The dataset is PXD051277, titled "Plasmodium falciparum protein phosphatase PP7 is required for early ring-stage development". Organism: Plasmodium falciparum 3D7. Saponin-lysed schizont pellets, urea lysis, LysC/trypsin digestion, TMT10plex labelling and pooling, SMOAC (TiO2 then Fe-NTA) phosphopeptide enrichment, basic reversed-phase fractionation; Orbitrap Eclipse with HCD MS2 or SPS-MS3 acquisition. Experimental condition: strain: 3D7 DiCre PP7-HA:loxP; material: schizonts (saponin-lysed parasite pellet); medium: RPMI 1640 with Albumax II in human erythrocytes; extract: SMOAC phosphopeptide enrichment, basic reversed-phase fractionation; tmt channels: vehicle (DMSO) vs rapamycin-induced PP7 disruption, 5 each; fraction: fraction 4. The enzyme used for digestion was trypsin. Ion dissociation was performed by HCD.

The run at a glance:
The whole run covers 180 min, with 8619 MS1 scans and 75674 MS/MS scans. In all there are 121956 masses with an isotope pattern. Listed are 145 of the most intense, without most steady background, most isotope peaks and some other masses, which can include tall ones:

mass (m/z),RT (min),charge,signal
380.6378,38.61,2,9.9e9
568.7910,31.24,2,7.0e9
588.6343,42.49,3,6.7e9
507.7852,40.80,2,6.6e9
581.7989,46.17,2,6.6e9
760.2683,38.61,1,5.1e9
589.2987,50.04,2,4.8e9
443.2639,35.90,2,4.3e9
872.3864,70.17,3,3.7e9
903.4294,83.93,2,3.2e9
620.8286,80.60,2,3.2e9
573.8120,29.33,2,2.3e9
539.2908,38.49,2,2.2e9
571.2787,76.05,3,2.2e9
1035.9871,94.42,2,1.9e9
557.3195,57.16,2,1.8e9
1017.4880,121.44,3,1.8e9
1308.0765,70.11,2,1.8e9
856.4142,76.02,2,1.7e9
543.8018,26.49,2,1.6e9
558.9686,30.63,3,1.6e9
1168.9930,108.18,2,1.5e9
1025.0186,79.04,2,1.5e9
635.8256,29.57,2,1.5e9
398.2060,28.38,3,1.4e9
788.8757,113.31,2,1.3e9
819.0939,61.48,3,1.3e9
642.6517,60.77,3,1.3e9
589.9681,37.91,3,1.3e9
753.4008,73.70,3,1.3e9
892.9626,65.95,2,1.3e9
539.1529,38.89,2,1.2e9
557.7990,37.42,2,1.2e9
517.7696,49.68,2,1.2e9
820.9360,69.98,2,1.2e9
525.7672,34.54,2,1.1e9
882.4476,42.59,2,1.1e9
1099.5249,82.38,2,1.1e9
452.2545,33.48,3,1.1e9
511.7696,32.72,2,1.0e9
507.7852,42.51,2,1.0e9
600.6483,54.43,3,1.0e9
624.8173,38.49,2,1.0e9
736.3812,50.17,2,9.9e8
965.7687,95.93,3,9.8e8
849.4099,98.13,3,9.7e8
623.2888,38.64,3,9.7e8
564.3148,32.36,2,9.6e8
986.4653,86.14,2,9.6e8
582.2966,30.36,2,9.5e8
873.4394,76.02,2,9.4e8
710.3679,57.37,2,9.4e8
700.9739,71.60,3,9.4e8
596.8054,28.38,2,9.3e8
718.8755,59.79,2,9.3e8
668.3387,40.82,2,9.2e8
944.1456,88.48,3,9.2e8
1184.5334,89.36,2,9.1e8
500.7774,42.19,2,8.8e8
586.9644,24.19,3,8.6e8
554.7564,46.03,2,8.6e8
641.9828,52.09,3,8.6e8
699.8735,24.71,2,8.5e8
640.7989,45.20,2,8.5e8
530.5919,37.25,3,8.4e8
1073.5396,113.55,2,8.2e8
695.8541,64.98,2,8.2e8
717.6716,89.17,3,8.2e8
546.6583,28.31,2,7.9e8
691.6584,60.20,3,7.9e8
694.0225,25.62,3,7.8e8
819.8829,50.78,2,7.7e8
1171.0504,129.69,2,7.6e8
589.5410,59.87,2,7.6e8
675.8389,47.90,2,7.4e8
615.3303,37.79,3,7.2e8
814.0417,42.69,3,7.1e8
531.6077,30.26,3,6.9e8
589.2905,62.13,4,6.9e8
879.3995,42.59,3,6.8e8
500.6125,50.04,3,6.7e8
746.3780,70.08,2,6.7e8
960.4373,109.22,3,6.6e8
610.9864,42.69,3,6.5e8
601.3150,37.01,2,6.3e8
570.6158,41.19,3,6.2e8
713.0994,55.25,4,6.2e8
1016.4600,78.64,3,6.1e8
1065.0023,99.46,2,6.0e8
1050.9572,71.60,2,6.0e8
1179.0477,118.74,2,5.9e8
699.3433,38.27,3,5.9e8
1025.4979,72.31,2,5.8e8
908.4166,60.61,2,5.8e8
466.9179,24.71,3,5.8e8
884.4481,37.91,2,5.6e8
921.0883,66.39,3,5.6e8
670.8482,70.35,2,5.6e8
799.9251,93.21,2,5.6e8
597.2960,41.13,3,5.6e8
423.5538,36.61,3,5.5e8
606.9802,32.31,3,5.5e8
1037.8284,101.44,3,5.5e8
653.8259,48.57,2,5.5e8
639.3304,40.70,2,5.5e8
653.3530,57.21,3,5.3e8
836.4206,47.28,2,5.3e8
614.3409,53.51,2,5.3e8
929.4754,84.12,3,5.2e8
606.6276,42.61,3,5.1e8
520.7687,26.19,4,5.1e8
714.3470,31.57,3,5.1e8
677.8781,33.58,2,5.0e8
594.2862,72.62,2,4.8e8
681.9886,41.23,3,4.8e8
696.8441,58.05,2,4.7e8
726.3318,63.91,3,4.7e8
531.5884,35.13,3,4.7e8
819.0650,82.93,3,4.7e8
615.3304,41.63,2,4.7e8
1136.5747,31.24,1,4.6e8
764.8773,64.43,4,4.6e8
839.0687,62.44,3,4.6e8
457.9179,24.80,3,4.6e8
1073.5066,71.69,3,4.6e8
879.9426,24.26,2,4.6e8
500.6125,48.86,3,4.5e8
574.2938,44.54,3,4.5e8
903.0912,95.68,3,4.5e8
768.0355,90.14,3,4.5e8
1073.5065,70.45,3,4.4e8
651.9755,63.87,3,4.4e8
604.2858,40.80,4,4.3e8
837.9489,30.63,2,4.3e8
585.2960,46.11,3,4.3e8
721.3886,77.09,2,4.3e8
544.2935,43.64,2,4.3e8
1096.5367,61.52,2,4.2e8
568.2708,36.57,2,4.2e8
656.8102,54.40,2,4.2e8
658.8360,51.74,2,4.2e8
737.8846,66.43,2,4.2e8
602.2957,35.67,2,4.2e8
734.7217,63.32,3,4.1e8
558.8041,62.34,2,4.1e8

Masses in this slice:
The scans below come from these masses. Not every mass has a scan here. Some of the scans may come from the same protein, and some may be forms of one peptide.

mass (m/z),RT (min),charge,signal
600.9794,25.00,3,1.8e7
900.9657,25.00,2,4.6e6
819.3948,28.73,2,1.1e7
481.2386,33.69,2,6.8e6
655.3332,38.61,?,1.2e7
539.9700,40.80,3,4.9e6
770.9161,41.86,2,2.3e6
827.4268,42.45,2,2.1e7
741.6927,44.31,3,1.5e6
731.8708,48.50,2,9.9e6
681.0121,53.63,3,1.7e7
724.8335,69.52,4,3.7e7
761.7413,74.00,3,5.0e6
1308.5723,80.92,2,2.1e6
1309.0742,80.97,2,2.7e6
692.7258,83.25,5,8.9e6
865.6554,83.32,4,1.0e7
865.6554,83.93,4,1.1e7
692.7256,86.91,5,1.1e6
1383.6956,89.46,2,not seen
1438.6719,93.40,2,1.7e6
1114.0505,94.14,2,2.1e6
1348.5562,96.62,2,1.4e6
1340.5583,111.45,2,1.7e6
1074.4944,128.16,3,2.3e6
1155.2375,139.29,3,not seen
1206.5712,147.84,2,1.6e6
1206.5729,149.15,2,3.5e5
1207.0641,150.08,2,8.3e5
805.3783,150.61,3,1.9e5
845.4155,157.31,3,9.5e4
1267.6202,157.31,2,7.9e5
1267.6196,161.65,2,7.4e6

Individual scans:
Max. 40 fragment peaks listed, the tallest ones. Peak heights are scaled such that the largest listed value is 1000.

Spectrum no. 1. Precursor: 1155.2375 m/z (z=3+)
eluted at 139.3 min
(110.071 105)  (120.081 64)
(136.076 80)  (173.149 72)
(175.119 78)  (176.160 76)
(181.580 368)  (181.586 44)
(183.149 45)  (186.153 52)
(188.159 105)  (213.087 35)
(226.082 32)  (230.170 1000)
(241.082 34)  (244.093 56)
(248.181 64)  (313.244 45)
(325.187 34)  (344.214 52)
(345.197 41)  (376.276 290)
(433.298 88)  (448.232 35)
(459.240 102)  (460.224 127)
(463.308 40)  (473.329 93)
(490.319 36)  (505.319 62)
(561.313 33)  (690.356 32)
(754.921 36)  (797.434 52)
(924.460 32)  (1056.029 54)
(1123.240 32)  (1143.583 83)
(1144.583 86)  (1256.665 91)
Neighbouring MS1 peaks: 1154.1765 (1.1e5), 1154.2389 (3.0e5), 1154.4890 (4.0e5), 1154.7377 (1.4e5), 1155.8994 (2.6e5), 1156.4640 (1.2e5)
Putative IDs:
#1 (tmt)-NDVTYTK(tmt)LDT(ph)IEC(cam)DIPINEELSWR as its M+1 isotope	50%
#2 (tmt)-NDVTY(ph)TK(tmt)LDTIEC(cam)DIPINEELSWR as its M+1 isotope	25%
#3 (tmt)-NDVT(ph)YTK(tmt)LDTIEC(cam)DIPINEELSWR as its M+1 isotope	5%
From: Hexokinase (HK, Q02155)
Fragment ions (first sequence): 136.08 [imm(Y)]; 175.12 [y1]; 230.17 [intact tag]; 344.21 [b1]; 448.23 [y3]; 459.24 [b2]; 561.31 [y4]; 690.36 [y5]; 754.92 [b9²⁺]; 1143.58 [y9]; 1144.58 [y9 13C]; 1256.67 [y10]

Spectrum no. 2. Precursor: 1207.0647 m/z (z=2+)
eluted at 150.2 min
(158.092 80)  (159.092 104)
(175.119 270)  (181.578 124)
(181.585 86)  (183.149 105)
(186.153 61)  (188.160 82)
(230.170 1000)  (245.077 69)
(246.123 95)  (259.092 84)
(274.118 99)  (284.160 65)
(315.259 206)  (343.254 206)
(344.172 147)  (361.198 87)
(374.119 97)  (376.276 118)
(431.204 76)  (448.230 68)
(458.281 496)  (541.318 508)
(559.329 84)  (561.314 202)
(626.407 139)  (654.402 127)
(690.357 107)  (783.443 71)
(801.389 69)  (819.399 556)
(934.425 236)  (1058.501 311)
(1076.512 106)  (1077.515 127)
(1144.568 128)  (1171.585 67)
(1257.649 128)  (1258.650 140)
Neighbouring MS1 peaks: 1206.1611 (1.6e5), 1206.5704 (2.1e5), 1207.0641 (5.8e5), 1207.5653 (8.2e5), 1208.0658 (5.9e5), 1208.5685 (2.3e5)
Putative IDs:
#1 (tmt)-LDT(ph)IEC(cam)DIPINEELSWR as its M+1 isotope	80%
From: Hexokinase (HK, Q02155), if the peptide is right
Fragment ions: 158.09 [y1-NH3]; 159.09 [imm(W)]; 175.12 [y1]; 230.17 [intact tag]; 246.12 [int(SW-CO)]; 259.09 [int(EE)]; 274.12 [int(SW)]; 315.26 [a1]; 343.25 [b1]; 344.17 [y2-NH3]; 361.20 [y2]; 431.20 [y3-NH3]; 448.23 [y3]; 458.28 [b2]; 541.32 [b3-H3PO4]; 561.31 [y4]; 654.40 [b4-H3PO4]; 690.36 [y5]; 783.44 [b5-H3PO4]; 801.39 [y6-H2O]; 819.40 [y6]; 1058.50 [b7-H3PO4]; 1171.59 [b8-H3PO4]

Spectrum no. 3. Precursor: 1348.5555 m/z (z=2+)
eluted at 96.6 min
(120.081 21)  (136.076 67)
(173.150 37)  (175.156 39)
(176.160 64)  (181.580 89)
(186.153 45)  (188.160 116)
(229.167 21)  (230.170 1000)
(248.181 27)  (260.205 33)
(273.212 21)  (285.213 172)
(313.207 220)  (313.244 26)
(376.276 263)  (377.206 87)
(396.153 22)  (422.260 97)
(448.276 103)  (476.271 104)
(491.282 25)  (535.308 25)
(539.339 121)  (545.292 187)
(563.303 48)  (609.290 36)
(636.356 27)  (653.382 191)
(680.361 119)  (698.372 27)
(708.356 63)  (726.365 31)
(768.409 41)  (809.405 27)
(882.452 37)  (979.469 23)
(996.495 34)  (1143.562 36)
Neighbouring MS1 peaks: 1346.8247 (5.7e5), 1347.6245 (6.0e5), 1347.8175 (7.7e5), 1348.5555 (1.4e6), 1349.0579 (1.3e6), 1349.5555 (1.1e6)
Putative IDs:
#1 (tmt)-M(ox)YS(ph)YTSNEAT(ph)FNNDNYK(tmt)	20%
#2 (tmt)-M(ox)YS(ph)YTS(ph)NEATFNNDNYK(tmt)	20%
#3 (tmt)-M(ox)YS(ph)Y(ph)TSNEATFNNDNYK(tmt)	15%
#4 (tmt)-M(ox)YS(ph)YT(ph)SNEATFNNDNYK(tmt)	10%
From: Syntaxin, Qa-SNARE family (PF3D7_1332000, Q8IE08), if the peptide is right
Fragment ions (first sequence): 120.08 [imm(F)]; 136.08 [imm(Y)]; 230.17 [intact tag]; 376.28 [y1]; 377.21 [b1]; 476.27 [b2-CH4SO]; 539.34 [y2]; 609.29 [b3-H3PO4]; 636.36 [y3-NH3]; 653.38 [y3]; 768.41 [y4]; 882.45 [y5]; 979.47 [y6-NH3]; 996.50 [y6]; 1143.56 [y7]

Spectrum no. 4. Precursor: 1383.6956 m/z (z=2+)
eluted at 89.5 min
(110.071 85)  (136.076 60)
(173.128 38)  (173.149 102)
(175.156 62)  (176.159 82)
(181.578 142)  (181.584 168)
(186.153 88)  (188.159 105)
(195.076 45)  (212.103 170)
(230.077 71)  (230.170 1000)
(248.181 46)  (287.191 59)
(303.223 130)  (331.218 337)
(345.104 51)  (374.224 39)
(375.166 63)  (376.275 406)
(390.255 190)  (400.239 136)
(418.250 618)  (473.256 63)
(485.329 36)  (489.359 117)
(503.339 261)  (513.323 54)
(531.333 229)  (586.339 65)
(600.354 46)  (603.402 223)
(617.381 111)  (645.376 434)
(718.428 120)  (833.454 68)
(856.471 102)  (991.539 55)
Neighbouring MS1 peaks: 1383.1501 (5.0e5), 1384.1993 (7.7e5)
Putative IDs:
#1 (tmt)-TSINPNYESLNDDQIDDNIK(tmt)	99%
From: Reticulocyte-binding protein homolog 2a (RH2a, Q8IDX6) (or a close relative)
Fragment ions: 136.08 [imm(Y)]; 212.10 [int(NP)]; 230.08 [int(ND)]; 230.17 [intact tag]; 303.22 [a1]; 331.22 [b1]; 345.10 [int(NDD)]; 375.17 [int(PNY)]; 376.28 [y1]; 390.26 [a2]; 400.24 [b2-H2O]; 418.25 [b2]; 489.36 [y2]; 503.34 [a3]; 513.32 [b3-H2O]; 531.33 [b3]; 603.40 [y3]; 617.38 [a4]; 645.38 [b4]; 718.43 [y4]; 833.45 [y5]; 856.47 [b6]

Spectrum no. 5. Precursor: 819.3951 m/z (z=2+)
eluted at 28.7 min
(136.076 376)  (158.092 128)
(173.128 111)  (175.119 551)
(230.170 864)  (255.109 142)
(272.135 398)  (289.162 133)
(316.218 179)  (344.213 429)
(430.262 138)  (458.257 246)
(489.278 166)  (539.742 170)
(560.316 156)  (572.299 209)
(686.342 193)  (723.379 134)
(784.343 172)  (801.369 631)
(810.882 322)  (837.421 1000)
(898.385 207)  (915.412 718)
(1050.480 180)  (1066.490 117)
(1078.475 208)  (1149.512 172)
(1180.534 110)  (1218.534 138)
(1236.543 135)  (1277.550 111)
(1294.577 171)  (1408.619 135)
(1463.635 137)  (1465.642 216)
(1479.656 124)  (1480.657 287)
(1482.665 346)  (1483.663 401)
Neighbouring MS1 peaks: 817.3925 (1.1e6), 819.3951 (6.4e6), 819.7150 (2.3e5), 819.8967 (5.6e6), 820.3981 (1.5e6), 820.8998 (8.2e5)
Putative IDs:
#1 (tmt)-NNNNDNYASINR	99%
From: Reticulocyte-binding protein homolog 2a (RH2a, Q8IDX6) (or a close relative)
Fragment ions: 136.08 [imm(Y)]; 158.09 [y1-NH3]; 175.12 [y1]; 230.17 [intact tag]; 272.14 [y2-NH3]; 289.16 [y2]; 316.22 [a1]; 344.21 [b1]; 430.26 [a2]; 458.26 [b2]; 489.28 [y4]; 560.32 [y5]; 572.30 [b3]; 686.34 [b4]; 723.38 [y6]; 784.34 [b5-NH3]; 801.37 [b5]; 810.88 [parent-NH3²⁺]; 837.42 [y7]; 898.39 [b6-NH3]; 915.41 [b6]; 1050.48 [a7]; 1066.49 [y9]; 1078.48 [b7]; 1149.51 [b8]; 1180.53 [y10]; 1218.53 [b9-H2O]; 1236.54 [b9]; 1277.55 [y11-NH3]; 1294.58 [y11]

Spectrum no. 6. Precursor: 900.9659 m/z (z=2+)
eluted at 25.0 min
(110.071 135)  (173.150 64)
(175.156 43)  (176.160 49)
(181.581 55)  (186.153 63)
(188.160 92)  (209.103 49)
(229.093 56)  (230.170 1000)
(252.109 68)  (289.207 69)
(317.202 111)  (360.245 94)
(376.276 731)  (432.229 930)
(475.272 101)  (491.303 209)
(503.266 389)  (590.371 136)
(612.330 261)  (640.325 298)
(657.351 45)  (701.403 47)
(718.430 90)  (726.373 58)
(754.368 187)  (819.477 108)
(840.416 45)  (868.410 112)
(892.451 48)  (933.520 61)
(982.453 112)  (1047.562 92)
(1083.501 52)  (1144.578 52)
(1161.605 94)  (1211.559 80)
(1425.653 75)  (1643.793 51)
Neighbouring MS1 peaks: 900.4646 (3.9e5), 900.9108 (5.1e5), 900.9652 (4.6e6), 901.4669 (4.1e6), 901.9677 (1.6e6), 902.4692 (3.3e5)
Putative IDs:
#1 (tmt)-SDAHNNNTQVDK(tmt)	99%
From: Reticulocyte-binding protein homolog 2a (RH2a, Q8IDX6) (or a close relative)
Fragment ions: 110.07 [imm(H)]; 209.10 [int(AH)]; 229.09 [int(NN)]; 230.17 [intact tag]; 252.11 [int(HN)]; 289.21 [a1]; 317.20 [b1]; 376.28 [y1]; 432.23 [b2]; 475.27 [a3]; 491.30 [y2]; 503.27 [b3]; 590.37 [y3]; 612.33 [a4]; 640.33 [b4]; 701.40 [y4-NH3]; 718.43 [y4]; 726.37 [a5]; 754.37 [b5]; 819.48 [y5]; 840.42 [a6]; 868.41 [b6]; 892.45 [parent-NH3²⁺]; 933.52 [y6]; 982.45 [b7]; 1047.56 [y7]; 1083.50 [b8]; 1144.58 [y8-NH3]; 1161.61 [y8]; 1211.56 [b9]; 1425.65 [b11]

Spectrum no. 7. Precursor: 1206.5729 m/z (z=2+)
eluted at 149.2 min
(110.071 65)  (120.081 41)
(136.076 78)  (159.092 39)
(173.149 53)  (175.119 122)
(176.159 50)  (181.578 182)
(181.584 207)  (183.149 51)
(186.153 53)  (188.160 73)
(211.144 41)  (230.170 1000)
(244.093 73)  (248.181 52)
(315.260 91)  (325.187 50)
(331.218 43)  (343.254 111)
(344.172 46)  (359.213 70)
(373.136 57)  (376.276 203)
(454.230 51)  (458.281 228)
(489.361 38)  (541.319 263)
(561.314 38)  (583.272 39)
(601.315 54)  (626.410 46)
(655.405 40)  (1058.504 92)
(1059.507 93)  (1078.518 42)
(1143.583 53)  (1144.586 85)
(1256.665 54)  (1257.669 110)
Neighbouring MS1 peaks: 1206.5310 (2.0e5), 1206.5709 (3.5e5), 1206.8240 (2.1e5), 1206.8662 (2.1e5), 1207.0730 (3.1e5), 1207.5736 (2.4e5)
Putative IDs:
#1 (tmt)-LDT(ph)IEC(cam)DIPINEELSWR	90%
From: Hexokinase (HK, Q02155)
Fragment ions: 159.09 [imm(W)]; 175.12 [y1]; 230.17 [intact tag]; 315.26 [a1]; 325.19 [int(PIN)]; 343.25 [b1]; 344.17 [y2-NH3]; 373.14 [int(NEE)]; 454.23 [int(PINE)]; 458.28 [b2]; 541.32 [b3-H3PO4]; 561.31 [y4]; 583.27 [int(PINEE)]; 1058.50 [b7-H3PO4]; 1059.51 [b7-H3PO4 13C]; 1143.58 [y9]; 1256.67 [y10]

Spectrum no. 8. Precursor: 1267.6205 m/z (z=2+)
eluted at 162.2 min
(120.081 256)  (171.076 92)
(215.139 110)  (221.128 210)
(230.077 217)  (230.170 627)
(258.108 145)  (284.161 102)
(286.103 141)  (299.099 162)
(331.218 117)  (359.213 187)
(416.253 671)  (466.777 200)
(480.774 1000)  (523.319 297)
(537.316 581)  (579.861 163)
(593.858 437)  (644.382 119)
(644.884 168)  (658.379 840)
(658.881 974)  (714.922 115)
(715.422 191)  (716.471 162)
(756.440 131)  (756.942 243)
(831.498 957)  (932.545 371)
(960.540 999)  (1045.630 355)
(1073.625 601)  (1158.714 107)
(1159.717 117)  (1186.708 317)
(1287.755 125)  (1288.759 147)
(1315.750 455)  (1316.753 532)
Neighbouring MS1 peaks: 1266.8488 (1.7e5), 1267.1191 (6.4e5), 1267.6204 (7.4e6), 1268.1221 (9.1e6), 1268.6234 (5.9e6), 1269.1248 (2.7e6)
Putative IDs:
#1 (tmt)-EK(tmt)DEIIEIT(ph)FNDNDSTI	85%
#2 (tmt)-EK(tmt)DEIIEITFNDNDS(ph)TI	5%
From: Reticulocyte-binding protein homolog 2a (RH2a, Q8IDX6)
Fragment ions (first sequence): 120.08 [imm(F)]; 215.14 [y2-H2O]; 230.17 [intact tag]; 331.22 [a1]; 359.21 [b1]; 714.92 [b8²⁺]; 715.42 [int(K(tmt)DEI)]; 716.47 [b2]; 756.44 [b9-H3PO4²⁺]; 831.50 [b3]; 932.55 [a4]; 960.54 [b4]; 1045.63 [a5]; 1073.63 [b5]; 1158.71 [a6]; 1159.72 [a6 13C]; 1186.71 [b6]; 1287.76 [a7]; 1288.76 [a7 13C]; 1315.75 [b7]; 1316.75 [b7 13C]

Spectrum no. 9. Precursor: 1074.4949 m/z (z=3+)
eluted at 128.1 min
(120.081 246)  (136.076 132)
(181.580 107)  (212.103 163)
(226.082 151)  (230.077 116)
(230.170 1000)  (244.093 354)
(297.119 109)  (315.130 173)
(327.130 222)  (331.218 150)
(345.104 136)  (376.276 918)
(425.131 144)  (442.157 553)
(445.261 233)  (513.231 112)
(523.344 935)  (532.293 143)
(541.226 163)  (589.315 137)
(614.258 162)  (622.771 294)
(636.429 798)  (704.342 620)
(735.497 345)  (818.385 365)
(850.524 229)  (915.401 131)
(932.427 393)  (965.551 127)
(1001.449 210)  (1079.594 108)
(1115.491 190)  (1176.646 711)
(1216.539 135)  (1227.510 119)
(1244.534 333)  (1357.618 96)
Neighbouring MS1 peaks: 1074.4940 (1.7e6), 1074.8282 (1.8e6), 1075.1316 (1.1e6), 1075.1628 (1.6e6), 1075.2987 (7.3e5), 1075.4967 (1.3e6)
Putative IDs:
#1 (tmt)-TNSGDNNS(ph)NEINEAFEPNDDVLFK(tmt)	99%
From: Reticulocyte-binding protein homolog 2a (RH2a, Q8IDX6)
Fragment ions: 120.08 [imm(F)]; 212.10 [int(PN)]; 226.08 [int(NE-H2O)]; 230.08 [int(DN)]; 230.17 [intact tag]; 244.09 [int(NE)]; 297.12 [int(NEA-H2O)]; 315.13 [int(NEA)]; 327.13 [int(PND)]; 331.22 [b1]; 345.10 [int(NDD)]; 376.28 [y1]; 442.16 [int(PNDD)]; 445.26 [b2]; 523.34 [y2]; 532.29 [b3]; 541.23 [int(PNDDV)]; 589.32 [b4]; 636.43 [y3]; 704.34 [b5]; 735.50 [y4]; 818.39 [b6]; 850.52 [y5]; 915.40 [b7-NH3]; 932.43 [b7]; 965.55 [y6]; 1001.45 [b8-H3PO4]; 1079.59 [y7]; 1115.49 [b9-H3PO4]; 1176.65 [y8]; 1244.53 [b10-H3PO4]; 1357.62 [b11-H3PO4]

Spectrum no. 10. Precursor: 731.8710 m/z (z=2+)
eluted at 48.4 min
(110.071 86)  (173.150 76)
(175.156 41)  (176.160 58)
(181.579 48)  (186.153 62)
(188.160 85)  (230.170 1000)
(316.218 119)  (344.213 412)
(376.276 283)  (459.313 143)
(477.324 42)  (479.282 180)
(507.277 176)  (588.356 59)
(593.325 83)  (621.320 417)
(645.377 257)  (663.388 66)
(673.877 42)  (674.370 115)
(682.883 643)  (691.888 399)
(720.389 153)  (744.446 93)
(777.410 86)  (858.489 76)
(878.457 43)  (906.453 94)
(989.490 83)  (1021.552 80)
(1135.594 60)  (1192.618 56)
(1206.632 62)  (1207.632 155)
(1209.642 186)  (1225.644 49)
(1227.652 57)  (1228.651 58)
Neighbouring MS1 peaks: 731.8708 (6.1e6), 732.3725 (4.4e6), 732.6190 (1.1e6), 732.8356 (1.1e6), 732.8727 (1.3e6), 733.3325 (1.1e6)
Putative IDs:
#1 (tmt)-NYNVGET(ph)K(tmt)	99%
From: Histone-lysine N-methyltransferase SET7 (PF3D7_1115200, Q8IIL1)
Fragment ions: 230.17 [intact tag]; 316.22 [a1]; 344.21 [b1]; 376.28 [y1]; 459.31 [y2-H3PO4]; 479.28 [a2]; 507.28 [b2]; 588.36 [y3-H3PO4]; 593.33 [a3]; 621.32 [b3]; 645.38 [y4-H3PO4]; 682.88 [parent-H3PO4²⁺]; 720.39 [b4]; 744.45 [y5-H3PO4]; 777.41 [b5]; 858.49 [y6-H3PO4]; 878.46 [a6]; 906.45 [b6]; 989.49 [b7-H3PO4]; 1021.55 [y7-H3PO4]

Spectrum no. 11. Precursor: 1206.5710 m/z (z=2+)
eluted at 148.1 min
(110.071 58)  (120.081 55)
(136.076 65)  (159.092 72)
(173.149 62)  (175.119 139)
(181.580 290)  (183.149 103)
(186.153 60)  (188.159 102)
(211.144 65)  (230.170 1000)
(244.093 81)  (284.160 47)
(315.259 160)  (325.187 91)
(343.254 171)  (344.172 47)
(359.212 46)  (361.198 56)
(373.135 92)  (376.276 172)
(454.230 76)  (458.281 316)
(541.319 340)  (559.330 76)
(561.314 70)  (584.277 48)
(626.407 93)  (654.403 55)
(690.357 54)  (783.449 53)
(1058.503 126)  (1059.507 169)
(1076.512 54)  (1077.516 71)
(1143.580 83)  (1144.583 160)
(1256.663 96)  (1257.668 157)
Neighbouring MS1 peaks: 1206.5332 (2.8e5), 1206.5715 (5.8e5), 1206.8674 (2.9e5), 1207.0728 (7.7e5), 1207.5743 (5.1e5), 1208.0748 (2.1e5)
The same precursor as scan 7. Shared peaks include scan 7's b1, b2, y1, y4, y9 and y10.
Putative IDs:
#1 (tmt)-LDT(ph)IEC(cam)DIPINEELSWR	99%
From: Hexokinase (HK, Q02155)
Fragment ions: 159.09 [imm(W)]; 175.12 [y1]; 230.17 [intact tag]; 315.26 [a1]; 325.19 [int(PIN)]; 343.25 [b1]; 344.17 [y2-NH3]; 361.20 [y2]; 373.14 [int(NEE)]; 454.23 [int(PINE)]; 458.28 [b2]; 541.32 [b3-H3PO4]; 561.31 [y4]; 654.40 [b4-H3PO4]; 690.36 [y5]; 783.45 [b5-H3PO4]; 1058.50 [b7-H3PO4]; 1143.58 [y9]; 1256.66 [y10]

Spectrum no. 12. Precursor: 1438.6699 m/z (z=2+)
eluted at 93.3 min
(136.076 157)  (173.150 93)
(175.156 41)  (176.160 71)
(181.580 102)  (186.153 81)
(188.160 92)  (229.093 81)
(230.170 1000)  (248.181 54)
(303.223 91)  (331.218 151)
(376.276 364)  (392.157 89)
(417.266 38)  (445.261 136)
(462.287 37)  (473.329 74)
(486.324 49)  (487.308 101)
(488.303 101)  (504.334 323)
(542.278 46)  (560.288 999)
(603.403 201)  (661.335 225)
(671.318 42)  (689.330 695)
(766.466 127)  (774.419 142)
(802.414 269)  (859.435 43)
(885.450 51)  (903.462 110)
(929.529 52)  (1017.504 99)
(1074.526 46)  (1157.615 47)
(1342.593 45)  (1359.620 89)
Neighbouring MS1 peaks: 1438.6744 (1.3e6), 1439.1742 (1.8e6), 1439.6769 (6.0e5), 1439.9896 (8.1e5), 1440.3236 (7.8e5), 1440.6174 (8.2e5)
Putative IDs:
#1 (tmt)-TNDEITNGS(ph)TDYVNNYYVQK(tmt)	50%
#2 (tmt)-TNDEITNGST(ph)DYVNNYYVQK(tmt)	40%
From: Histone-lysine N-methyltransferase SET7 (PF3D7_1115200, Q8IIL1)
Fragment ions (first sequence): 136.08 [imm(Y)]; 229.09 [int(NN)]; 230.17 [intact tag]; 303.22 [a1]; 331.22 [b1]; 376.28 [y1]; 392.16 [int(NNY)]; 417.27 [a2]; 445.26 [b2]; 486.32 [y2-H2O]; 487.31 [y2-NH3]; 504.33 [y2]; 542.28 [b3-H2O]; 560.29 [b3]; 603.40 [y3]; 661.34 [a4]; 671.32 [b4-H2O]; 689.33 [b4]; 766.47 [y4]; 774.42 [a5]; 802.41 [b5]; 885.45 [b6-H2O]; 903.46 [b6]; 929.53 [y5]; 1017.50 [b7]; 1074.53 [b8]; 1157.62 [y7]; 1359.62 [b11-H3PO4]

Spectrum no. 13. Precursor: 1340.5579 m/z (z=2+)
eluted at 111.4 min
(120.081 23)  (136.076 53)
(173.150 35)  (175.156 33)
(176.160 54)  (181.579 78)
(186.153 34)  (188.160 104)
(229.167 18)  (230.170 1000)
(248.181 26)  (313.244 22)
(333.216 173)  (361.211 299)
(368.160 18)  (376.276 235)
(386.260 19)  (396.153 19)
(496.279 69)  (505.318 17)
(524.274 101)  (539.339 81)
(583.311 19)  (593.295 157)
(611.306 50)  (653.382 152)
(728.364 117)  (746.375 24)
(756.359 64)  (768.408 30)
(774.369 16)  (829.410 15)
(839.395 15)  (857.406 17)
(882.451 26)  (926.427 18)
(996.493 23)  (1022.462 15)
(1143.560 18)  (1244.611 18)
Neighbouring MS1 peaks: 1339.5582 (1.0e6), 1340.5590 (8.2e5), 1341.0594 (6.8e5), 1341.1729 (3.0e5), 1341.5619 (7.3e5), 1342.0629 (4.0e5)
Putative IDs:
#1 (tmt)-MYSYT(ph)S(ph)NEATFNNDNYK(tmt)	90%
From: Syntaxin, Qa-SNARE family (PF3D7_1332000, Q8IE08)
Fragment ions: 120.08 [imm(F)]; 136.08 [imm(Y)]; 230.17 [intact tag]; 333.22 [a1]; 361.21 [b1]; 376.28 [y1]; 496.28 [a2]; 524.27 [b2]; 539.34 [y2]; 583.31 [a3]; 593.30 [b3-H2O]; 611.31 [b3]; 653.38 [y3]; 746.38 [a4]; 756.36 [b4-H2O]; 768.41 [y4]; 774.37 [b4]; 857.41 [b5-H3PO4]; 882.45 [y5]; 996.49 [y6]; 1143.56 [y7]; 1244.61 [y8]

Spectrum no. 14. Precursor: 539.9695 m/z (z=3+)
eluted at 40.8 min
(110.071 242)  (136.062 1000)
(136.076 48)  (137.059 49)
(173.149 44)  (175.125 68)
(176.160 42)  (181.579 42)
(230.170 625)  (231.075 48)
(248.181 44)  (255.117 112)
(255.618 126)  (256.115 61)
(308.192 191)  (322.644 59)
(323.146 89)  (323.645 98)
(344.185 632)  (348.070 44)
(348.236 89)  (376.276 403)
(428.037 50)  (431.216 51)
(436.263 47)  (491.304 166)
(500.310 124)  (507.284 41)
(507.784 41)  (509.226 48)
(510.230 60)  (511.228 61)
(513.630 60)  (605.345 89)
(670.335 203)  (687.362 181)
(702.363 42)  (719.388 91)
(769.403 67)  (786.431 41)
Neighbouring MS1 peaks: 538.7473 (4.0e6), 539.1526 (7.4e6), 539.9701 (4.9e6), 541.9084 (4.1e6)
Putative IDs:
#1 (tmt)-REGDVLNNDK(tmt)	99%
From: Reticulocyte-binding protein homolog 2a (RH2a, Q8IDX6) (or a close relative)
Fragment ions: 230.17 [intact tag]; 344.19 [b4²⁺]; 376.28 [y1]; 491.30 [y2]; 507.28 [b7²⁺]; 507.78 [b7²⁺ 13C]; 605.35 [y3]; 670.34 [b4-NH3]; 687.36 [b4]; 702.36 [y4-NH3]; 719.39 [y4]; 769.40 [b5-NH3]; 786.43 [b5]

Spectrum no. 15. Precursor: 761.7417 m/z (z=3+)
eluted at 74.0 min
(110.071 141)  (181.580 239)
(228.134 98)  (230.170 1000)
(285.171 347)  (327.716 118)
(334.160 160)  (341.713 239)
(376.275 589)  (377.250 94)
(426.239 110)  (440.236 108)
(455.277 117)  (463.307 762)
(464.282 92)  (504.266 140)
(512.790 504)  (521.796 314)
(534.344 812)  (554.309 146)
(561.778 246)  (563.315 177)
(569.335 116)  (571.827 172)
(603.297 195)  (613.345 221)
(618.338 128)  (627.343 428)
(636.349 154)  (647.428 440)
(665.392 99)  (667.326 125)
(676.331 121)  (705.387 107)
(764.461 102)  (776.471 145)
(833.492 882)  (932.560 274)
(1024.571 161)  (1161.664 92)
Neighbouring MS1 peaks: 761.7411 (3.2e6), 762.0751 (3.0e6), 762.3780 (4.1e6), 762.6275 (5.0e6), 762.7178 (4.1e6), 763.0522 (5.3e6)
Putative IDs:
#1 (tmt)-NRS(ph)IVQDTQVGELASK(tmt)	99%
From: Syntaxin, Qa-SNARE family (PF3D7_1332000, Q8IE08)
Fragment ions: 228.13 [int(VQ)]; 230.17 [intact tag]; 285.17 [b3-H3PO4²⁺]; 334.16 [b3²⁺]; 341.71 [b4-H3PO4²⁺]; 376.28 [y1]; 440.24 [b5²⁺]; 455.28 [b6-H3PO4²⁺]; 463.31 [y2]; 504.27 [b6²⁺]; 512.79 [b7-H3PO4²⁺]; 534.34 [y3]; 561.78 [b7²⁺]; 563.32 [b8-H3PO4²⁺]; 569.34 [b3-H3PO4]; 603.30 [b8-H2O²⁺]; 627.34 [b9-H3PO4²⁺]; 647.43 [y4]; 676.33 [b9²⁺]; 705.39 [b11-H3PO4²⁺]; 776.47 [y5]; 833.49 [y6]; 932.56 [y7]; 1024.57 [b7-H3PO4]; 1161.66 [y9]

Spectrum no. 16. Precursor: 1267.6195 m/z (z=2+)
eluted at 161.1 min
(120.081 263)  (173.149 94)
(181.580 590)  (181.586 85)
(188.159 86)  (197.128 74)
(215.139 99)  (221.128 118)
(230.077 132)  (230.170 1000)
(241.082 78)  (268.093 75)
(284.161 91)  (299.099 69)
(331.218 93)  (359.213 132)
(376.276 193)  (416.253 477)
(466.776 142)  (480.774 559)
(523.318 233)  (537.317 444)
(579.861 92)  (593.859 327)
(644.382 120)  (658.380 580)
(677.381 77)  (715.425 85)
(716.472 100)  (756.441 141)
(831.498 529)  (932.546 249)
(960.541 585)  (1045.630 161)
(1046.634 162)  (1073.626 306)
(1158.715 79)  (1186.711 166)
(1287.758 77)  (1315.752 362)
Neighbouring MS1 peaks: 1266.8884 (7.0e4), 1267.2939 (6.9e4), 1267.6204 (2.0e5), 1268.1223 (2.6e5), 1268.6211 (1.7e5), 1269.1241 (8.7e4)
The same precursor as scan 8. The peaks in common include scan 8's b1, b2, b3, b4, b5, b6 and b7.
Putative IDs:
#1 (tmt)-EK(tmt)DEIIEIT(ph)FNDNDSTI	85%
#2 (tmt)-EK(tmt)DEIIEITFNDNDS(ph)TI	5%
From: Reticulocyte-binding protein homolog 2a (RH2a, Q8IDX6)
Fragment ions (first sequence): 120.08 [imm(F)]; 215.14 [y2-H2O]; 230.17 [intact tag]; 331.22 [a1]; 359.21 [b1]; 715.43 [int(K(tmt)DEI)]; 716.47 [b2]; 756.44 [b9-H3PO4²⁺]; 831.50 [b3]; 932.55 [a4]; 960.54 [b4]; 1045.63 [a5]; 1046.63 [a5 13C]; 1073.63 [b5]; 1158.72 [a6]; 1186.71 [b6]; 1287.76 [a7]; 1315.75 [b7]

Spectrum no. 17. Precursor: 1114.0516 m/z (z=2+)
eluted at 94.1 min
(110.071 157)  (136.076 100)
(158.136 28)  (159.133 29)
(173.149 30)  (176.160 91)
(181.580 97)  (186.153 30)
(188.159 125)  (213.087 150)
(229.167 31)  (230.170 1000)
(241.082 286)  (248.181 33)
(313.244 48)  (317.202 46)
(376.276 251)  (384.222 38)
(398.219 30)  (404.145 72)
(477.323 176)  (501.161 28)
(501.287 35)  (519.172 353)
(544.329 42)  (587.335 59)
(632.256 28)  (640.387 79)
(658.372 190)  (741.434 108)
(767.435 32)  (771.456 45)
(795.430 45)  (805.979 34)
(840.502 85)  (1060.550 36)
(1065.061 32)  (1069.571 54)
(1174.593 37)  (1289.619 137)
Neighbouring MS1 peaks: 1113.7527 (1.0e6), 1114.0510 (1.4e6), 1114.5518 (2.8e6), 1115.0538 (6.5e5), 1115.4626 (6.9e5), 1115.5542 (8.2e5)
Putative IDs:
#1 (ac)-S(ph)EYDIAK(tmt)NDVTYTK(tmt)	99%
From: Hexokinase (HK, Q02155)
Fragment ions: 136.08 [imm(Y)]; 230.17 [intact tag]; 241.08 [b2-H3PO4]; 376.28 [y1]; 404.15 [b3-H3PO4]; 477.32 [y2]; 519.17 [b4-H3PO4]; 587.34 [int(K(tmt)ND)]; 632.26 [b5-H3PO4]; 640.39 [y3]; 658.37 [int(AK(tmt)ND)]; 741.43 [y4]; 805.98 [y10²⁺]; 840.50 [y5]; 1060.55 [b7-H3PO4]; 1065.06 [parent-H3PO4²⁺]; 1069.57 [y7]; 1174.59 [b8-H3PO4]; 1289.62 [b9-H3PO4]

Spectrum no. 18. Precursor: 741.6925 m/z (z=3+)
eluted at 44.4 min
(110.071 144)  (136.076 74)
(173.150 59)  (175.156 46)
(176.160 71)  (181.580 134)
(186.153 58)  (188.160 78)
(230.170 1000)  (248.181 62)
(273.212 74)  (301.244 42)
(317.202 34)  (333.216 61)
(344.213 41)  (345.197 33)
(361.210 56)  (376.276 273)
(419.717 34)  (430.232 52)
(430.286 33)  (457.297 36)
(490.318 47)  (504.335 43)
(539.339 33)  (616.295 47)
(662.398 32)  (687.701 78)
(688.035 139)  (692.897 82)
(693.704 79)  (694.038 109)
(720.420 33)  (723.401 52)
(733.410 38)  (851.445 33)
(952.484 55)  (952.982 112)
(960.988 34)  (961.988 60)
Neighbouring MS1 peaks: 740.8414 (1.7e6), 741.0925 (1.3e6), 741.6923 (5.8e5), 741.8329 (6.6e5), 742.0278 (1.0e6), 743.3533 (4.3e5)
Putative IDs: no reliable match

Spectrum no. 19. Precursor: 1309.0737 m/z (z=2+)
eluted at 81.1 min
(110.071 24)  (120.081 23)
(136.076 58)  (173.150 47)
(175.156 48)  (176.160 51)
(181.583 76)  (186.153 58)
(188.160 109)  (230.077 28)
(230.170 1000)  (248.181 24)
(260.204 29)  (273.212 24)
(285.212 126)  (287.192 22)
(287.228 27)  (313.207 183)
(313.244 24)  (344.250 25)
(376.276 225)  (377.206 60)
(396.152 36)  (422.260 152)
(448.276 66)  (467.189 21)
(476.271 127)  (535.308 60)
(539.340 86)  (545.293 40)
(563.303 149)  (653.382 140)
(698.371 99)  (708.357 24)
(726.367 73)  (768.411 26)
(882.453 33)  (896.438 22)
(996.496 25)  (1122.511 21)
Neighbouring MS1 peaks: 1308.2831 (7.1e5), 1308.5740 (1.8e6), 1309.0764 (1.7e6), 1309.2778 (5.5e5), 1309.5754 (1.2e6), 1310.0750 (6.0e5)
Putative IDs:
#1 (tmt)-M(ox)YSY(ph)TSNEATFNNDNYK(tmt) as its M+1 isotope	20%
#2 (tmt)-M(ox)YSYTSNEAT(ph)FNNDNYK(tmt) as its M+1 isotope	15%
#3 (tmt)-M(ox)YSYTS(ph)NEATFNNDNYK(tmt) as its M+1 isotope	15%
#4 (tmt)-M(ox)YSYT(ph)SNEATFNNDNYK(tmt) as its M+1 isotope	15%
From: Syntaxin, Qa-SNARE family (PF3D7_1332000, Q8IE08), if the peptide is right
Fragment ions (first sequence): 120.08 [imm(F)]; 136.08 [imm(Y)]; 230.17 [intact tag]; 376.28 [y1]; 377.21 [b1]; 476.27 [b2-CH4SO]; 539.34 [y2]; 563.30 [b3-CH4SO]; 653.38 [y3]; 768.41 [y4]; 882.45 [y5]; 996.50 [y6]

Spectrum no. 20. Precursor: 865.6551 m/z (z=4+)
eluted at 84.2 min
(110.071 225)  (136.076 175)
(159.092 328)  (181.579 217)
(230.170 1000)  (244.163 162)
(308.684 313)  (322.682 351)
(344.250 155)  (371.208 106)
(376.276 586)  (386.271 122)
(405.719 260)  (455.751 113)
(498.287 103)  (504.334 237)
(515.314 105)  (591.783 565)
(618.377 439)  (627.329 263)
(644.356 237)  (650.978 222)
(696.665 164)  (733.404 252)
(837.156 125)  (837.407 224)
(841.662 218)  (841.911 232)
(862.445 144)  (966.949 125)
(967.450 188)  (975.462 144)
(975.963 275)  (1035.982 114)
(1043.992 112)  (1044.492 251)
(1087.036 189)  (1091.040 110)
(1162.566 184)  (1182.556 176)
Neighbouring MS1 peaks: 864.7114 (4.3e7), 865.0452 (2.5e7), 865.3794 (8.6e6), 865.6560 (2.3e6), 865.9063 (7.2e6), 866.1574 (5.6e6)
Putative IDs:
#1 (tmt)-REEPS(ph)QEDLYGYRDHIWNEDNQK(tmt)	99%
From: Histone-lysine N-methyltransferase SET7 (PF3D7_1115200, Q8IIL1)
Fragment ions: 110.07 [imm(H)]; 136.08 [imm(Y)]; 159.09 [imm(W)]; 230.17 [intact tag]; 322.68 [b3²⁺]; 371.21 [b4²⁺]; 376.28 [y1]; 386.27 [b1]; 405.72 [b5-H3PO4²⁺]; 498.29 [b2-NH3]; 504.33 [y2]; 515.31 [b2]; 591.78 [b8-H3PO4²⁺]; 618.38 [y3]; 627.33 [b3-NH3]; 644.36 [b3]; 733.40 [y4]; 862.45 [y5]; 975.46 [b14-H3PO4²⁺]; 975.96 [b14-H3PO4²⁺ 13C]; 1043.99 [b15-H3PO4²⁺]; 1044.49 [b15-H3PO4²⁺ 13C]; 1162.57 [y7]; 1182.56 [b8-H3PO4]

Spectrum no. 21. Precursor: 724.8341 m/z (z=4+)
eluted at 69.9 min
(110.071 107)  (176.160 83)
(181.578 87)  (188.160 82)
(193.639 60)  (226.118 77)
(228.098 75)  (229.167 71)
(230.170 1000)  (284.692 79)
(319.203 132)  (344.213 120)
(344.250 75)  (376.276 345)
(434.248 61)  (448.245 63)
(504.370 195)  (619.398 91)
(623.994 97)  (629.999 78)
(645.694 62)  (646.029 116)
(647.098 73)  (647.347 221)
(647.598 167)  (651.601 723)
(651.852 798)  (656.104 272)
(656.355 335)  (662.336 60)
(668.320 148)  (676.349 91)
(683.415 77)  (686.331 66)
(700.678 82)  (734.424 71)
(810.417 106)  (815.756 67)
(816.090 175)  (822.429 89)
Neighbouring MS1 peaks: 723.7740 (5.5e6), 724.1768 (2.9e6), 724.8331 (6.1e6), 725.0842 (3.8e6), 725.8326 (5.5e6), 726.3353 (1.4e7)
Putative IDs: not identified

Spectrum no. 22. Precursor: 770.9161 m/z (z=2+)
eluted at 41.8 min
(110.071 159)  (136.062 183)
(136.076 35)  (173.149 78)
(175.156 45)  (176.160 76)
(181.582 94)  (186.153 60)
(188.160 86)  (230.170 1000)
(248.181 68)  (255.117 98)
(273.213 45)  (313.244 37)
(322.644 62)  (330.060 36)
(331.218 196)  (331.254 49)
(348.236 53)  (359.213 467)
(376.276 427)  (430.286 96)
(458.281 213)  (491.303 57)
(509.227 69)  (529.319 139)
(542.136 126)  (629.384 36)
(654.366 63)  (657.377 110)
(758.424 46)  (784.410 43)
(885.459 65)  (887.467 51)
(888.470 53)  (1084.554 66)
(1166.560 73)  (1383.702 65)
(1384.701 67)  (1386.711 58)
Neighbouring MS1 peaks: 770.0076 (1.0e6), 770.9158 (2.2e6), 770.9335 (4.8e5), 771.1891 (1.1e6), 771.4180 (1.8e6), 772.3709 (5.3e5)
Putative IDs:
#1 (tmt)-EVAQTEYDK(tmt)	99%
From: Reticulocyte-binding protein homolog 2a (RH2a, Q8IDX6) (or a close relative)
Fragment ions: 136.08 [imm(Y)]; 230.17 [intact tag]; 331.22 [a1]; 359.21 [b1]; 376.28 [y1]; 430.29 [a2]; 458.28 [b2]; 491.30 [y2]; 529.32 [b3]; 629.38 [a4]; 654.37 [y3]; 657.38 [b4]; 758.42 [b5]; 887.47 [b6]; 888.47 [b6 13C]

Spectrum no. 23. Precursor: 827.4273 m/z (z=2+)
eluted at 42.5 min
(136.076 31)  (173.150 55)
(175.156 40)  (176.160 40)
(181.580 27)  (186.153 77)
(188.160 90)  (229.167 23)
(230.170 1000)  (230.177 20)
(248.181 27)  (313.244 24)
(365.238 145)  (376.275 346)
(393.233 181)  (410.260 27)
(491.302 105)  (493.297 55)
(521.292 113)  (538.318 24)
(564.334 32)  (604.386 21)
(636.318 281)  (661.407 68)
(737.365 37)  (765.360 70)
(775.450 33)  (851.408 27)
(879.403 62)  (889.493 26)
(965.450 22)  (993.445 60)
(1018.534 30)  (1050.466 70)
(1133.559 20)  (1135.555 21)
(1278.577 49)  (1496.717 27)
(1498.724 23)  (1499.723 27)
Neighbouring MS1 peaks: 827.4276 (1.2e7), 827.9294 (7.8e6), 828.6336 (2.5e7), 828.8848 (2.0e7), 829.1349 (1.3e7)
Putative IDs:
#1 (tmt)-YQDENNGIDK(tmt)	99%
From: Reticulocyte-binding protein homolog 2a (RH2a, Q8IDX6) (or a close relative)
Fragment ions: 136.08 [imm(Y)]; 230.17 [intact tag]; 365.24 [a1]; 376.28 [y1]; 393.23 [b1]; 491.30 [y2]; 493.30 [a2]; 521.29 [b2]; 604.39 [y3]; 636.32 [b3]; 661.41 [y4]; 737.37 [a4]; 765.36 [b4]; 775.45 [y5]; 851.41 [a5]; 879.40 [b5]; 889.49 [y6]; 965.45 [a6]; 993.45 [b6]; 1018.53 [y7]; 1050.47 [b7]; 1133.56 [y8]; 1278.58 [b9]

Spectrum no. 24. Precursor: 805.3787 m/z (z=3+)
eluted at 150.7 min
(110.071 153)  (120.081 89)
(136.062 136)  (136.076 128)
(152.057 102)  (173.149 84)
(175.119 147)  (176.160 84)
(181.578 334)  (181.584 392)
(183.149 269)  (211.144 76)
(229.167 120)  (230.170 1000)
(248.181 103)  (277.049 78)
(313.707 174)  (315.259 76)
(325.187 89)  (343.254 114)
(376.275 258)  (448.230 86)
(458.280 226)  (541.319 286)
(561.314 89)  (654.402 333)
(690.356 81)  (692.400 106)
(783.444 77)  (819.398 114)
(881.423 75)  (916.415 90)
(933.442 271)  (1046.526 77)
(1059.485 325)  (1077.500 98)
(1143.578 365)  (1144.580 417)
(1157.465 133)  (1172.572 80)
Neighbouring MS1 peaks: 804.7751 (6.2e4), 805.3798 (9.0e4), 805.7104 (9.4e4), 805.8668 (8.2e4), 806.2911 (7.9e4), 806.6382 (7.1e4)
Putative IDs:
#1 (tmt)-LDT(ph)IEC(cam)DIPINEELSWR as its M+2 isotope	90%
From: Hexokinase (HK, Q02155)
Fragment ions: 175.12 [y1]; 230.17 [intact tag]; 315.26 [a1]; 325.19 [int(PIN)]; 343.25 [b1]; 448.23 [y3]; 458.28 [b2]; 541.32 [b3-H3PO4]; 561.31 [y4]; 654.40 [b4-H3PO4]; 690.36 [y5]; 783.44 [b5-H3PO4]; 819.40 [y6]; 881.42 [b5]; 916.42 [y7-NH3]; 933.44 [y7]; 1046.53 [y8]; 1143.58 [y9]; 1144.58 [y9 13C]

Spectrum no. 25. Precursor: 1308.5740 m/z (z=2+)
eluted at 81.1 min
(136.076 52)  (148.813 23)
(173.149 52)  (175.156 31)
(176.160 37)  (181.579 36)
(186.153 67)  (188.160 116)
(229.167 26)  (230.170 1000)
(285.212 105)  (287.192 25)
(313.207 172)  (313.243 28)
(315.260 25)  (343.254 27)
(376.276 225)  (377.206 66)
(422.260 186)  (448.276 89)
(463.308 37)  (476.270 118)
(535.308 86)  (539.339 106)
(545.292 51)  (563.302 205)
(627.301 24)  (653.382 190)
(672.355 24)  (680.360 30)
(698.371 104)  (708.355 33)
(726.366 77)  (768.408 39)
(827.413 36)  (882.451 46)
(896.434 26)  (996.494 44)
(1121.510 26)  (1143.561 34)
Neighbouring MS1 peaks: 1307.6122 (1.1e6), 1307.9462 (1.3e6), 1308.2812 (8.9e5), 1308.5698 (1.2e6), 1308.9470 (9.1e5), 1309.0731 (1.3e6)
Putative IDs:
#1 (tmt)-M(ox)YSYTS(ph)NEATFNNDNYK(tmt)	30%
#2 (tmt)-M(ox)YSYT(ph)SNEATFNNDNYK(tmt)	25%
#3 (tmt)-M(ox)YSY(ph)TSNEATFNNDNYK(tmt)	25%
#4 (tmt)-M(ox)YSYTSNEAT(ph)FNNDNYK(tmt)	20%
From: Syntaxin, Qa-SNARE family (PF3D7_1332000, Q8IE08)
Fragment ions (first sequence): 136.08 [imm(Y)]; 230.17 [intact tag]; 376.28 [y1]; 377.21 [b1]; 476.27 [b2-CH4SO]; 539.34 [y2]; 563.30 [b3-CH4SO]; 627.30 [b3]; 653.38 [y3]; 726.37 [b4-CH4SO]; 768.41 [y4]; 827.41 [b5-CH4SO]; 882.45 [y5]; 996.49 [y6]; 1143.56 [y7]

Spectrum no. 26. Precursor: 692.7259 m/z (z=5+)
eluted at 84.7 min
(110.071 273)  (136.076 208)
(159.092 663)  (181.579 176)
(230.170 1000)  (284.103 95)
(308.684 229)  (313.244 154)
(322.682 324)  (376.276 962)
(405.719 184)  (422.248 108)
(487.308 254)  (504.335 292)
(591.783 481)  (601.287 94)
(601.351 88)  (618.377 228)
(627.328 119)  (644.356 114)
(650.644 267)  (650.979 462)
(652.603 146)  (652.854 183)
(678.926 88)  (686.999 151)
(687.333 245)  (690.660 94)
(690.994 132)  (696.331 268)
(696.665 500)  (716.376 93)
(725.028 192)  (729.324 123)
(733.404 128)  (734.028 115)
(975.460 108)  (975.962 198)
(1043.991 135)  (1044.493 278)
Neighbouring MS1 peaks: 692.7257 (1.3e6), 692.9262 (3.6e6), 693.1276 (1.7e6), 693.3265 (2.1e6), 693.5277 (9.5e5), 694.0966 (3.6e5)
Same neutral mass as scan 20, in a different charge state. The peaks in common include scan 20's b3, b3²⁺, y1, y2, y3 and y4.
Putative IDs:
#1 (tmt)-REEPS(ph)QEDLYGYRDHIWNEDNQK(tmt)	90%
From: Histone-lysine N-methyltransferase SET7 (PF3D7_1115200, Q8IIL1)
Fragment ions: 110.07 [imm(H)]; 136.08 [imm(Y)]; 159.09 [imm(W)]; 230.17 [intact tag]; 322.68 [b3²⁺]; 376.28 [y1]; 405.72 [b5-H3PO4²⁺]; 487.31 [y2-NH3]; 504.34 [y2]; 591.78 [b8-H3PO4²⁺]; 601.35 [y3-NH3]; 618.38 [y3]; 627.33 [b3-NH3]; 644.36 [b3]; 716.38 [y4-NH3]; 733.40 [y4]; 975.46 [b14-H3PO4²⁺]; 975.96 [b14-H3PO4²⁺ 13C]; 1043.99 [b15-H3PO4²⁺]; 1044.49 [b15-H3PO4²⁺ 13C]

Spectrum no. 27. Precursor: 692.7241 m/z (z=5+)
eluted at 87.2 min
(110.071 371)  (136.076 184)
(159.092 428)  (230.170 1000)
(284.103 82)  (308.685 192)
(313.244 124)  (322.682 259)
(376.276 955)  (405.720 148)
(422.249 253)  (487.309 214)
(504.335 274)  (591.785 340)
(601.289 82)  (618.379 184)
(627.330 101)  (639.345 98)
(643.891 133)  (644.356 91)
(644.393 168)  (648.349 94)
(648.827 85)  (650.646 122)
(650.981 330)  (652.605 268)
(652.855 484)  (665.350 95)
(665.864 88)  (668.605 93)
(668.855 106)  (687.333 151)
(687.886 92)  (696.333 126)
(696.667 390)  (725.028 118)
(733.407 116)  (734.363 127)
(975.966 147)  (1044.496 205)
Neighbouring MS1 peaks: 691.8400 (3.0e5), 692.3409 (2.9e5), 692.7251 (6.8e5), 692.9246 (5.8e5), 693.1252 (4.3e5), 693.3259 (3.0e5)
Same neutral mass as scan 20, in a different charge state, but 3 min later. Recurring here: that scan's b3, b3²⁺, y1, y2, y3 and y4.
Putative IDs:
#1 (tmt)-REEPS(ph)QEDLYGYRDHIWNEDNQK(tmt)	90%
From: Histone-lysine N-methyltransferase SET7 (PF3D7_1115200, Q8IIL1)
Fragment ions: 110.07 [imm(H)]; 136.08 [imm(Y)]; 159.09 [imm(W)]; 230.17 [intact tag]; 322.68 [b3²⁺]; 376.28 [y1]; 405.72 [b5-H3PO4²⁺]; 487.31 [y2-NH3]; 504.34 [y2]; 591.79 [b8-H3PO4²⁺]; 618.38 [y3]; 627.33 [b3-NH3]; 644.36 [b3]; 733.41 [y4]

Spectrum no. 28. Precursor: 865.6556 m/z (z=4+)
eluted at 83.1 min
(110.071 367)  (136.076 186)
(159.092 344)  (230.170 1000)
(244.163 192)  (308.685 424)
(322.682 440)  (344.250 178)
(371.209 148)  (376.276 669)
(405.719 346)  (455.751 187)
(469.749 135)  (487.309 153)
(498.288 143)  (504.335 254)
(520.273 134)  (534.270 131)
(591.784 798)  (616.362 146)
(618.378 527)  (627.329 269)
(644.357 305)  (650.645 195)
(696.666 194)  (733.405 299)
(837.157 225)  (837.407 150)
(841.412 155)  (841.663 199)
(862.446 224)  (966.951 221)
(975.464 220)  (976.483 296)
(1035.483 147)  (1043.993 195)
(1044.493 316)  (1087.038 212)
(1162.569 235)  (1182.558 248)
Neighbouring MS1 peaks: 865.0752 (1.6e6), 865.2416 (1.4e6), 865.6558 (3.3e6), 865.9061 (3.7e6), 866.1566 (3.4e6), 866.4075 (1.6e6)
The same neutral mass as scan 26, at another charge, but 2 min earlier. Recurring here: scan 26's b3, b3²⁺, y1, y2, y3 and y4.
Putative IDs:
#1 (tmt)-REEPS(ph)QEDLYGYRDHIWNEDNQK(tmt)	99%
From: Histone-lysine N-methyltransferase SET7 (PF3D7_1115200, Q8IIL1)
Fragment ions: 110.07 [imm(H)]; 136.08 [imm(Y)]; 159.09 [imm(W)]; 230.17 [intact tag]; 322.68 [b3²⁺]; 371.21 [b4²⁺]; 376.28 [y1]; 405.72 [b5-H3PO4²⁺]; 469.75 [b6-H3PO4²⁺]; 487.31 [y2-NH3]; 498.29 [b2-NH3]; 504.34 [y2]; 534.27 [b7-H3PO4²⁺]; 591.78 [b8-H3PO4²⁺]; 616.36 [a3]; 618.38 [y3]; 627.33 [b3-NH3]; 644.36 [b3]; 733.41 [y4]; 862.45 [y5]; 975.46 [b14-H3PO4²⁺]; 976.48 [y6]; 1043.99 [b15-H3PO4²⁺]; 1044.49 [b15-H3PO4²⁺ 13C]; 1162.57 [y7]; 1182.56 [b8-H3PO4]

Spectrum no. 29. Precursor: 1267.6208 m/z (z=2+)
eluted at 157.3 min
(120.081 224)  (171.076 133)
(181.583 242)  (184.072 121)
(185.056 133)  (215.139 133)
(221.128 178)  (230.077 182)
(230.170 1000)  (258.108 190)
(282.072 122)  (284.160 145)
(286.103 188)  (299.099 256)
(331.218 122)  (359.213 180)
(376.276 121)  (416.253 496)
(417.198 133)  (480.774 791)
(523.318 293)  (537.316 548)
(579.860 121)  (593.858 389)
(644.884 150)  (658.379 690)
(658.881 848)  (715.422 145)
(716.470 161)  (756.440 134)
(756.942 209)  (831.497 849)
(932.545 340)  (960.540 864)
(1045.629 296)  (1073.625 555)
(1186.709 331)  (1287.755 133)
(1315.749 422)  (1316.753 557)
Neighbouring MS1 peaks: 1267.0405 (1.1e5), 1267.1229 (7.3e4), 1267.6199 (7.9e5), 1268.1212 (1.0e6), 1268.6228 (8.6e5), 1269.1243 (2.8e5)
Same precursor as scan 8, but 5 min earlier. The peaks in common include that scan's b1, b2, b3, b4, b5, b6 and b7.
Putative IDs:
#1 (tmt)-EK(tmt)DEIIEIT(ph)FNDNDSTI	85%
#2 (tmt)-EK(tmt)DEIIEITFNDNDS(ph)TI	5%
#3 (tmt)-EK(tmt)DEIIEITFNDNDST(ph)I	5%
From: Reticulocyte-binding protein homolog 2a (RH2a, Q8IDX6)
Fragment ions (first sequence): 120.08 [imm(F)]; 215.14 [y2-H2O]; 230.17 [intact tag]; 331.22 [a1]; 359.21 [b1]; 417.20 [y4-H2O]; 715.42 [int(K(tmt)DEI)]; 716.47 [b2]; 756.44 [b9-H3PO4²⁺]; 756.94 [b9-H3PO4²⁺ 13C]; 831.50 [b3]; 932.55 [a4]; 960.54 [b4]; 1045.63 [a5]; 1073.63 [b5]; 1186.71 [b6]; 1287.76 [a7]; 1315.75 [b7]; 1316.75 [b7 13C]

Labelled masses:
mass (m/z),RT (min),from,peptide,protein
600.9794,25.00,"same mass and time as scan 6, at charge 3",(tmt)-SDAHNNNTQVDK(tmt),RH2a (or a close relative)
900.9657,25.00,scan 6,(tmt)-SDAHNNNTQVDK(tmt),RH2a (or a close relative)
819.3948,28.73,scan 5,(tmt)-NNNNDNYASINR,RH2a (or a close relative)
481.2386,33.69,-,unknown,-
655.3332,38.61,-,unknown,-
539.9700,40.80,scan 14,(tmt)-REGDVLNNDK(tmt),RH2a (or a close relative)
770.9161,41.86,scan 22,(tmt)-EVAQTEYDK(tmt),RH2a (or a close relative)
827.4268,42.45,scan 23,(tmt)-YQDENNGIDK(tmt),RH2a (or a close relative)
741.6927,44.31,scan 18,unknown,-
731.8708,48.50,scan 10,(tmt)-NYNVGET(ph)K(tmt),Histone-lysine N-methyltransferase SET7 (Q8IIL1)
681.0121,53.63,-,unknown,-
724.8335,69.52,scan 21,unknown,-
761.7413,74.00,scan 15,(tmt)-NRS(ph)IVQDTQVGELASK(tmt),"Syntaxin, Qa-SNARE family (Q8IE08)"
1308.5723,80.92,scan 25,(tmt)-M(ox)YSYTS(ph)NEATFNNDNYK(tmt) (site uncertain),"Syntaxin, Qa-SNARE family (Q8IE08)"
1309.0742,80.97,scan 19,(tmt)-M(ox)YSY(ph)TSNEATFNNDNYK(tmt) as its M+1 isotope (only a guess),"Syntaxin, Qa-SNARE family (Q8IE08), if the peptide is right"
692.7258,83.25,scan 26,(tmt)-REEPS(ph)QEDLYGYRDHIWNEDNQK(tmt),Histone-lysine N-methyltransferase SET7 (Q8IIL1)
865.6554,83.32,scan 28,(tmt)-REEPS(ph)QEDLYGYRDHIWNEDNQK(tmt),Histone-lysine N-methyltransferase SET7 (Q8IIL1)
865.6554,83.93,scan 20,(tmt)-REEPS(ph)QEDLYGYRDHIWNEDNQK(tmt),Histone-lysine N-methyltransferase SET7 (Q8IIL1)
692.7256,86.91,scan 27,(tmt)-REEPS(ph)QEDLYGYRDHIWNEDNQK(tmt),Histone-lysine N-methyltransferase SET7 (Q8IIL1)
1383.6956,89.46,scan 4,(tmt)-TSINPNYESLNDDQIDDNIK(tmt),RH2a (or a close relative)
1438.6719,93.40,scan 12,(tmt)-TNDEITNGS(ph)TDYVNNYYVQK(tmt) (site uncertain),Histone-lysine N-methyltransferase SET7 (Q8IIL1)
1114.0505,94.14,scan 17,(ac)-S(ph)EYDIAK(tmt)NDVTYTK(tmt),HK
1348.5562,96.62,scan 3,(tmt)-M(ox)YS(ph)YTSNEAT(ph)FNNDNYK(tmt) (only a guess),"Syntaxin, Qa-SNARE family (Q8IE08), if the peptide is right"
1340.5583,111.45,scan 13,(tmt)-MYSYT(ph)S(ph)NEATFNNDNYK(tmt),"Syntaxin, Qa-SNARE family (Q8IE08)"
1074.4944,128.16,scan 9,(tmt)-TNSGDNNS(ph)NEINEAFEPNDDVLFK(tmt),RH2a
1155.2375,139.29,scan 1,(tmt)-NDVTYTK(tmt)LDT(ph)IEC(cam)DIPINEELSWR as its M+1 isotope (site uncertain),HK
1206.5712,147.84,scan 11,(tmt)-LDT(ph)IEC(cam)DIPINEELSWR,HK
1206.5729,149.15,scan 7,(tmt)-LDT(ph)IEC(cam)DIPINEELSWR,HK
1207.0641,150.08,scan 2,(tmt)-LDT(ph)IEC(cam)DIPINEELSWR as its M+1 isotope (uncertain),"HK, if the peptide is right"
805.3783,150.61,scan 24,(tmt)-LDT(ph)IEC(cam)DIPINEELSWR as its M+2 isotope,HK
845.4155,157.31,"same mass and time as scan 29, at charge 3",(tmt)-EK(tmt)DEIIEIT(ph)FNDNDSTI (site uncertain),RH2a
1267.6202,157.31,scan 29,(tmt)-EK(tmt)DEIIEIT(ph)FNDNDSTI (site uncertain),RH2a
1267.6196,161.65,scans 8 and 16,(tmt)-EK(tmt)DEIIEIT(ph)FNDNDSTI (site uncertain),RH2a

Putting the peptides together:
- Scans 1, 7, 11, 17 and 24: 3 peptides of Hexokinase (HK, Q02155). These scans cover residues 2-32 of its 493 residues. Scan 2 may belong here too.
- Scans 4, 5, 6, 8, 9, 14, 16, 22, 23 and 29: 8 peptides of Reticulocyte-binding protein homolog 2a (RH2a, Q8IDX6). These scans cover residues 57-68, 1327-1338, 1423-1442, 1602-1611, 1813-1821, 2439-2448 and 3090-3130 of its 3130 residues. 6 of the peptides could also come from a close relative.
- Scans 10, 12, 20, 26, 27 and 28: 3 peptides of Histone-lysine N-methyltransferase SET7 (PF3D7_1115200, Q8IIL1). These scans cover residues 67-89, 114-133 and 159-166 of its 793 residues.
- Scans 13, 15 and 25: 2 peptides of Syntaxin, Qa-SNARE family (PF3D7_1332000, Q8IE08). These scans cover residues 27-42 and 151-167 of its 281 residues. Scans 3 and 19 may belong here too.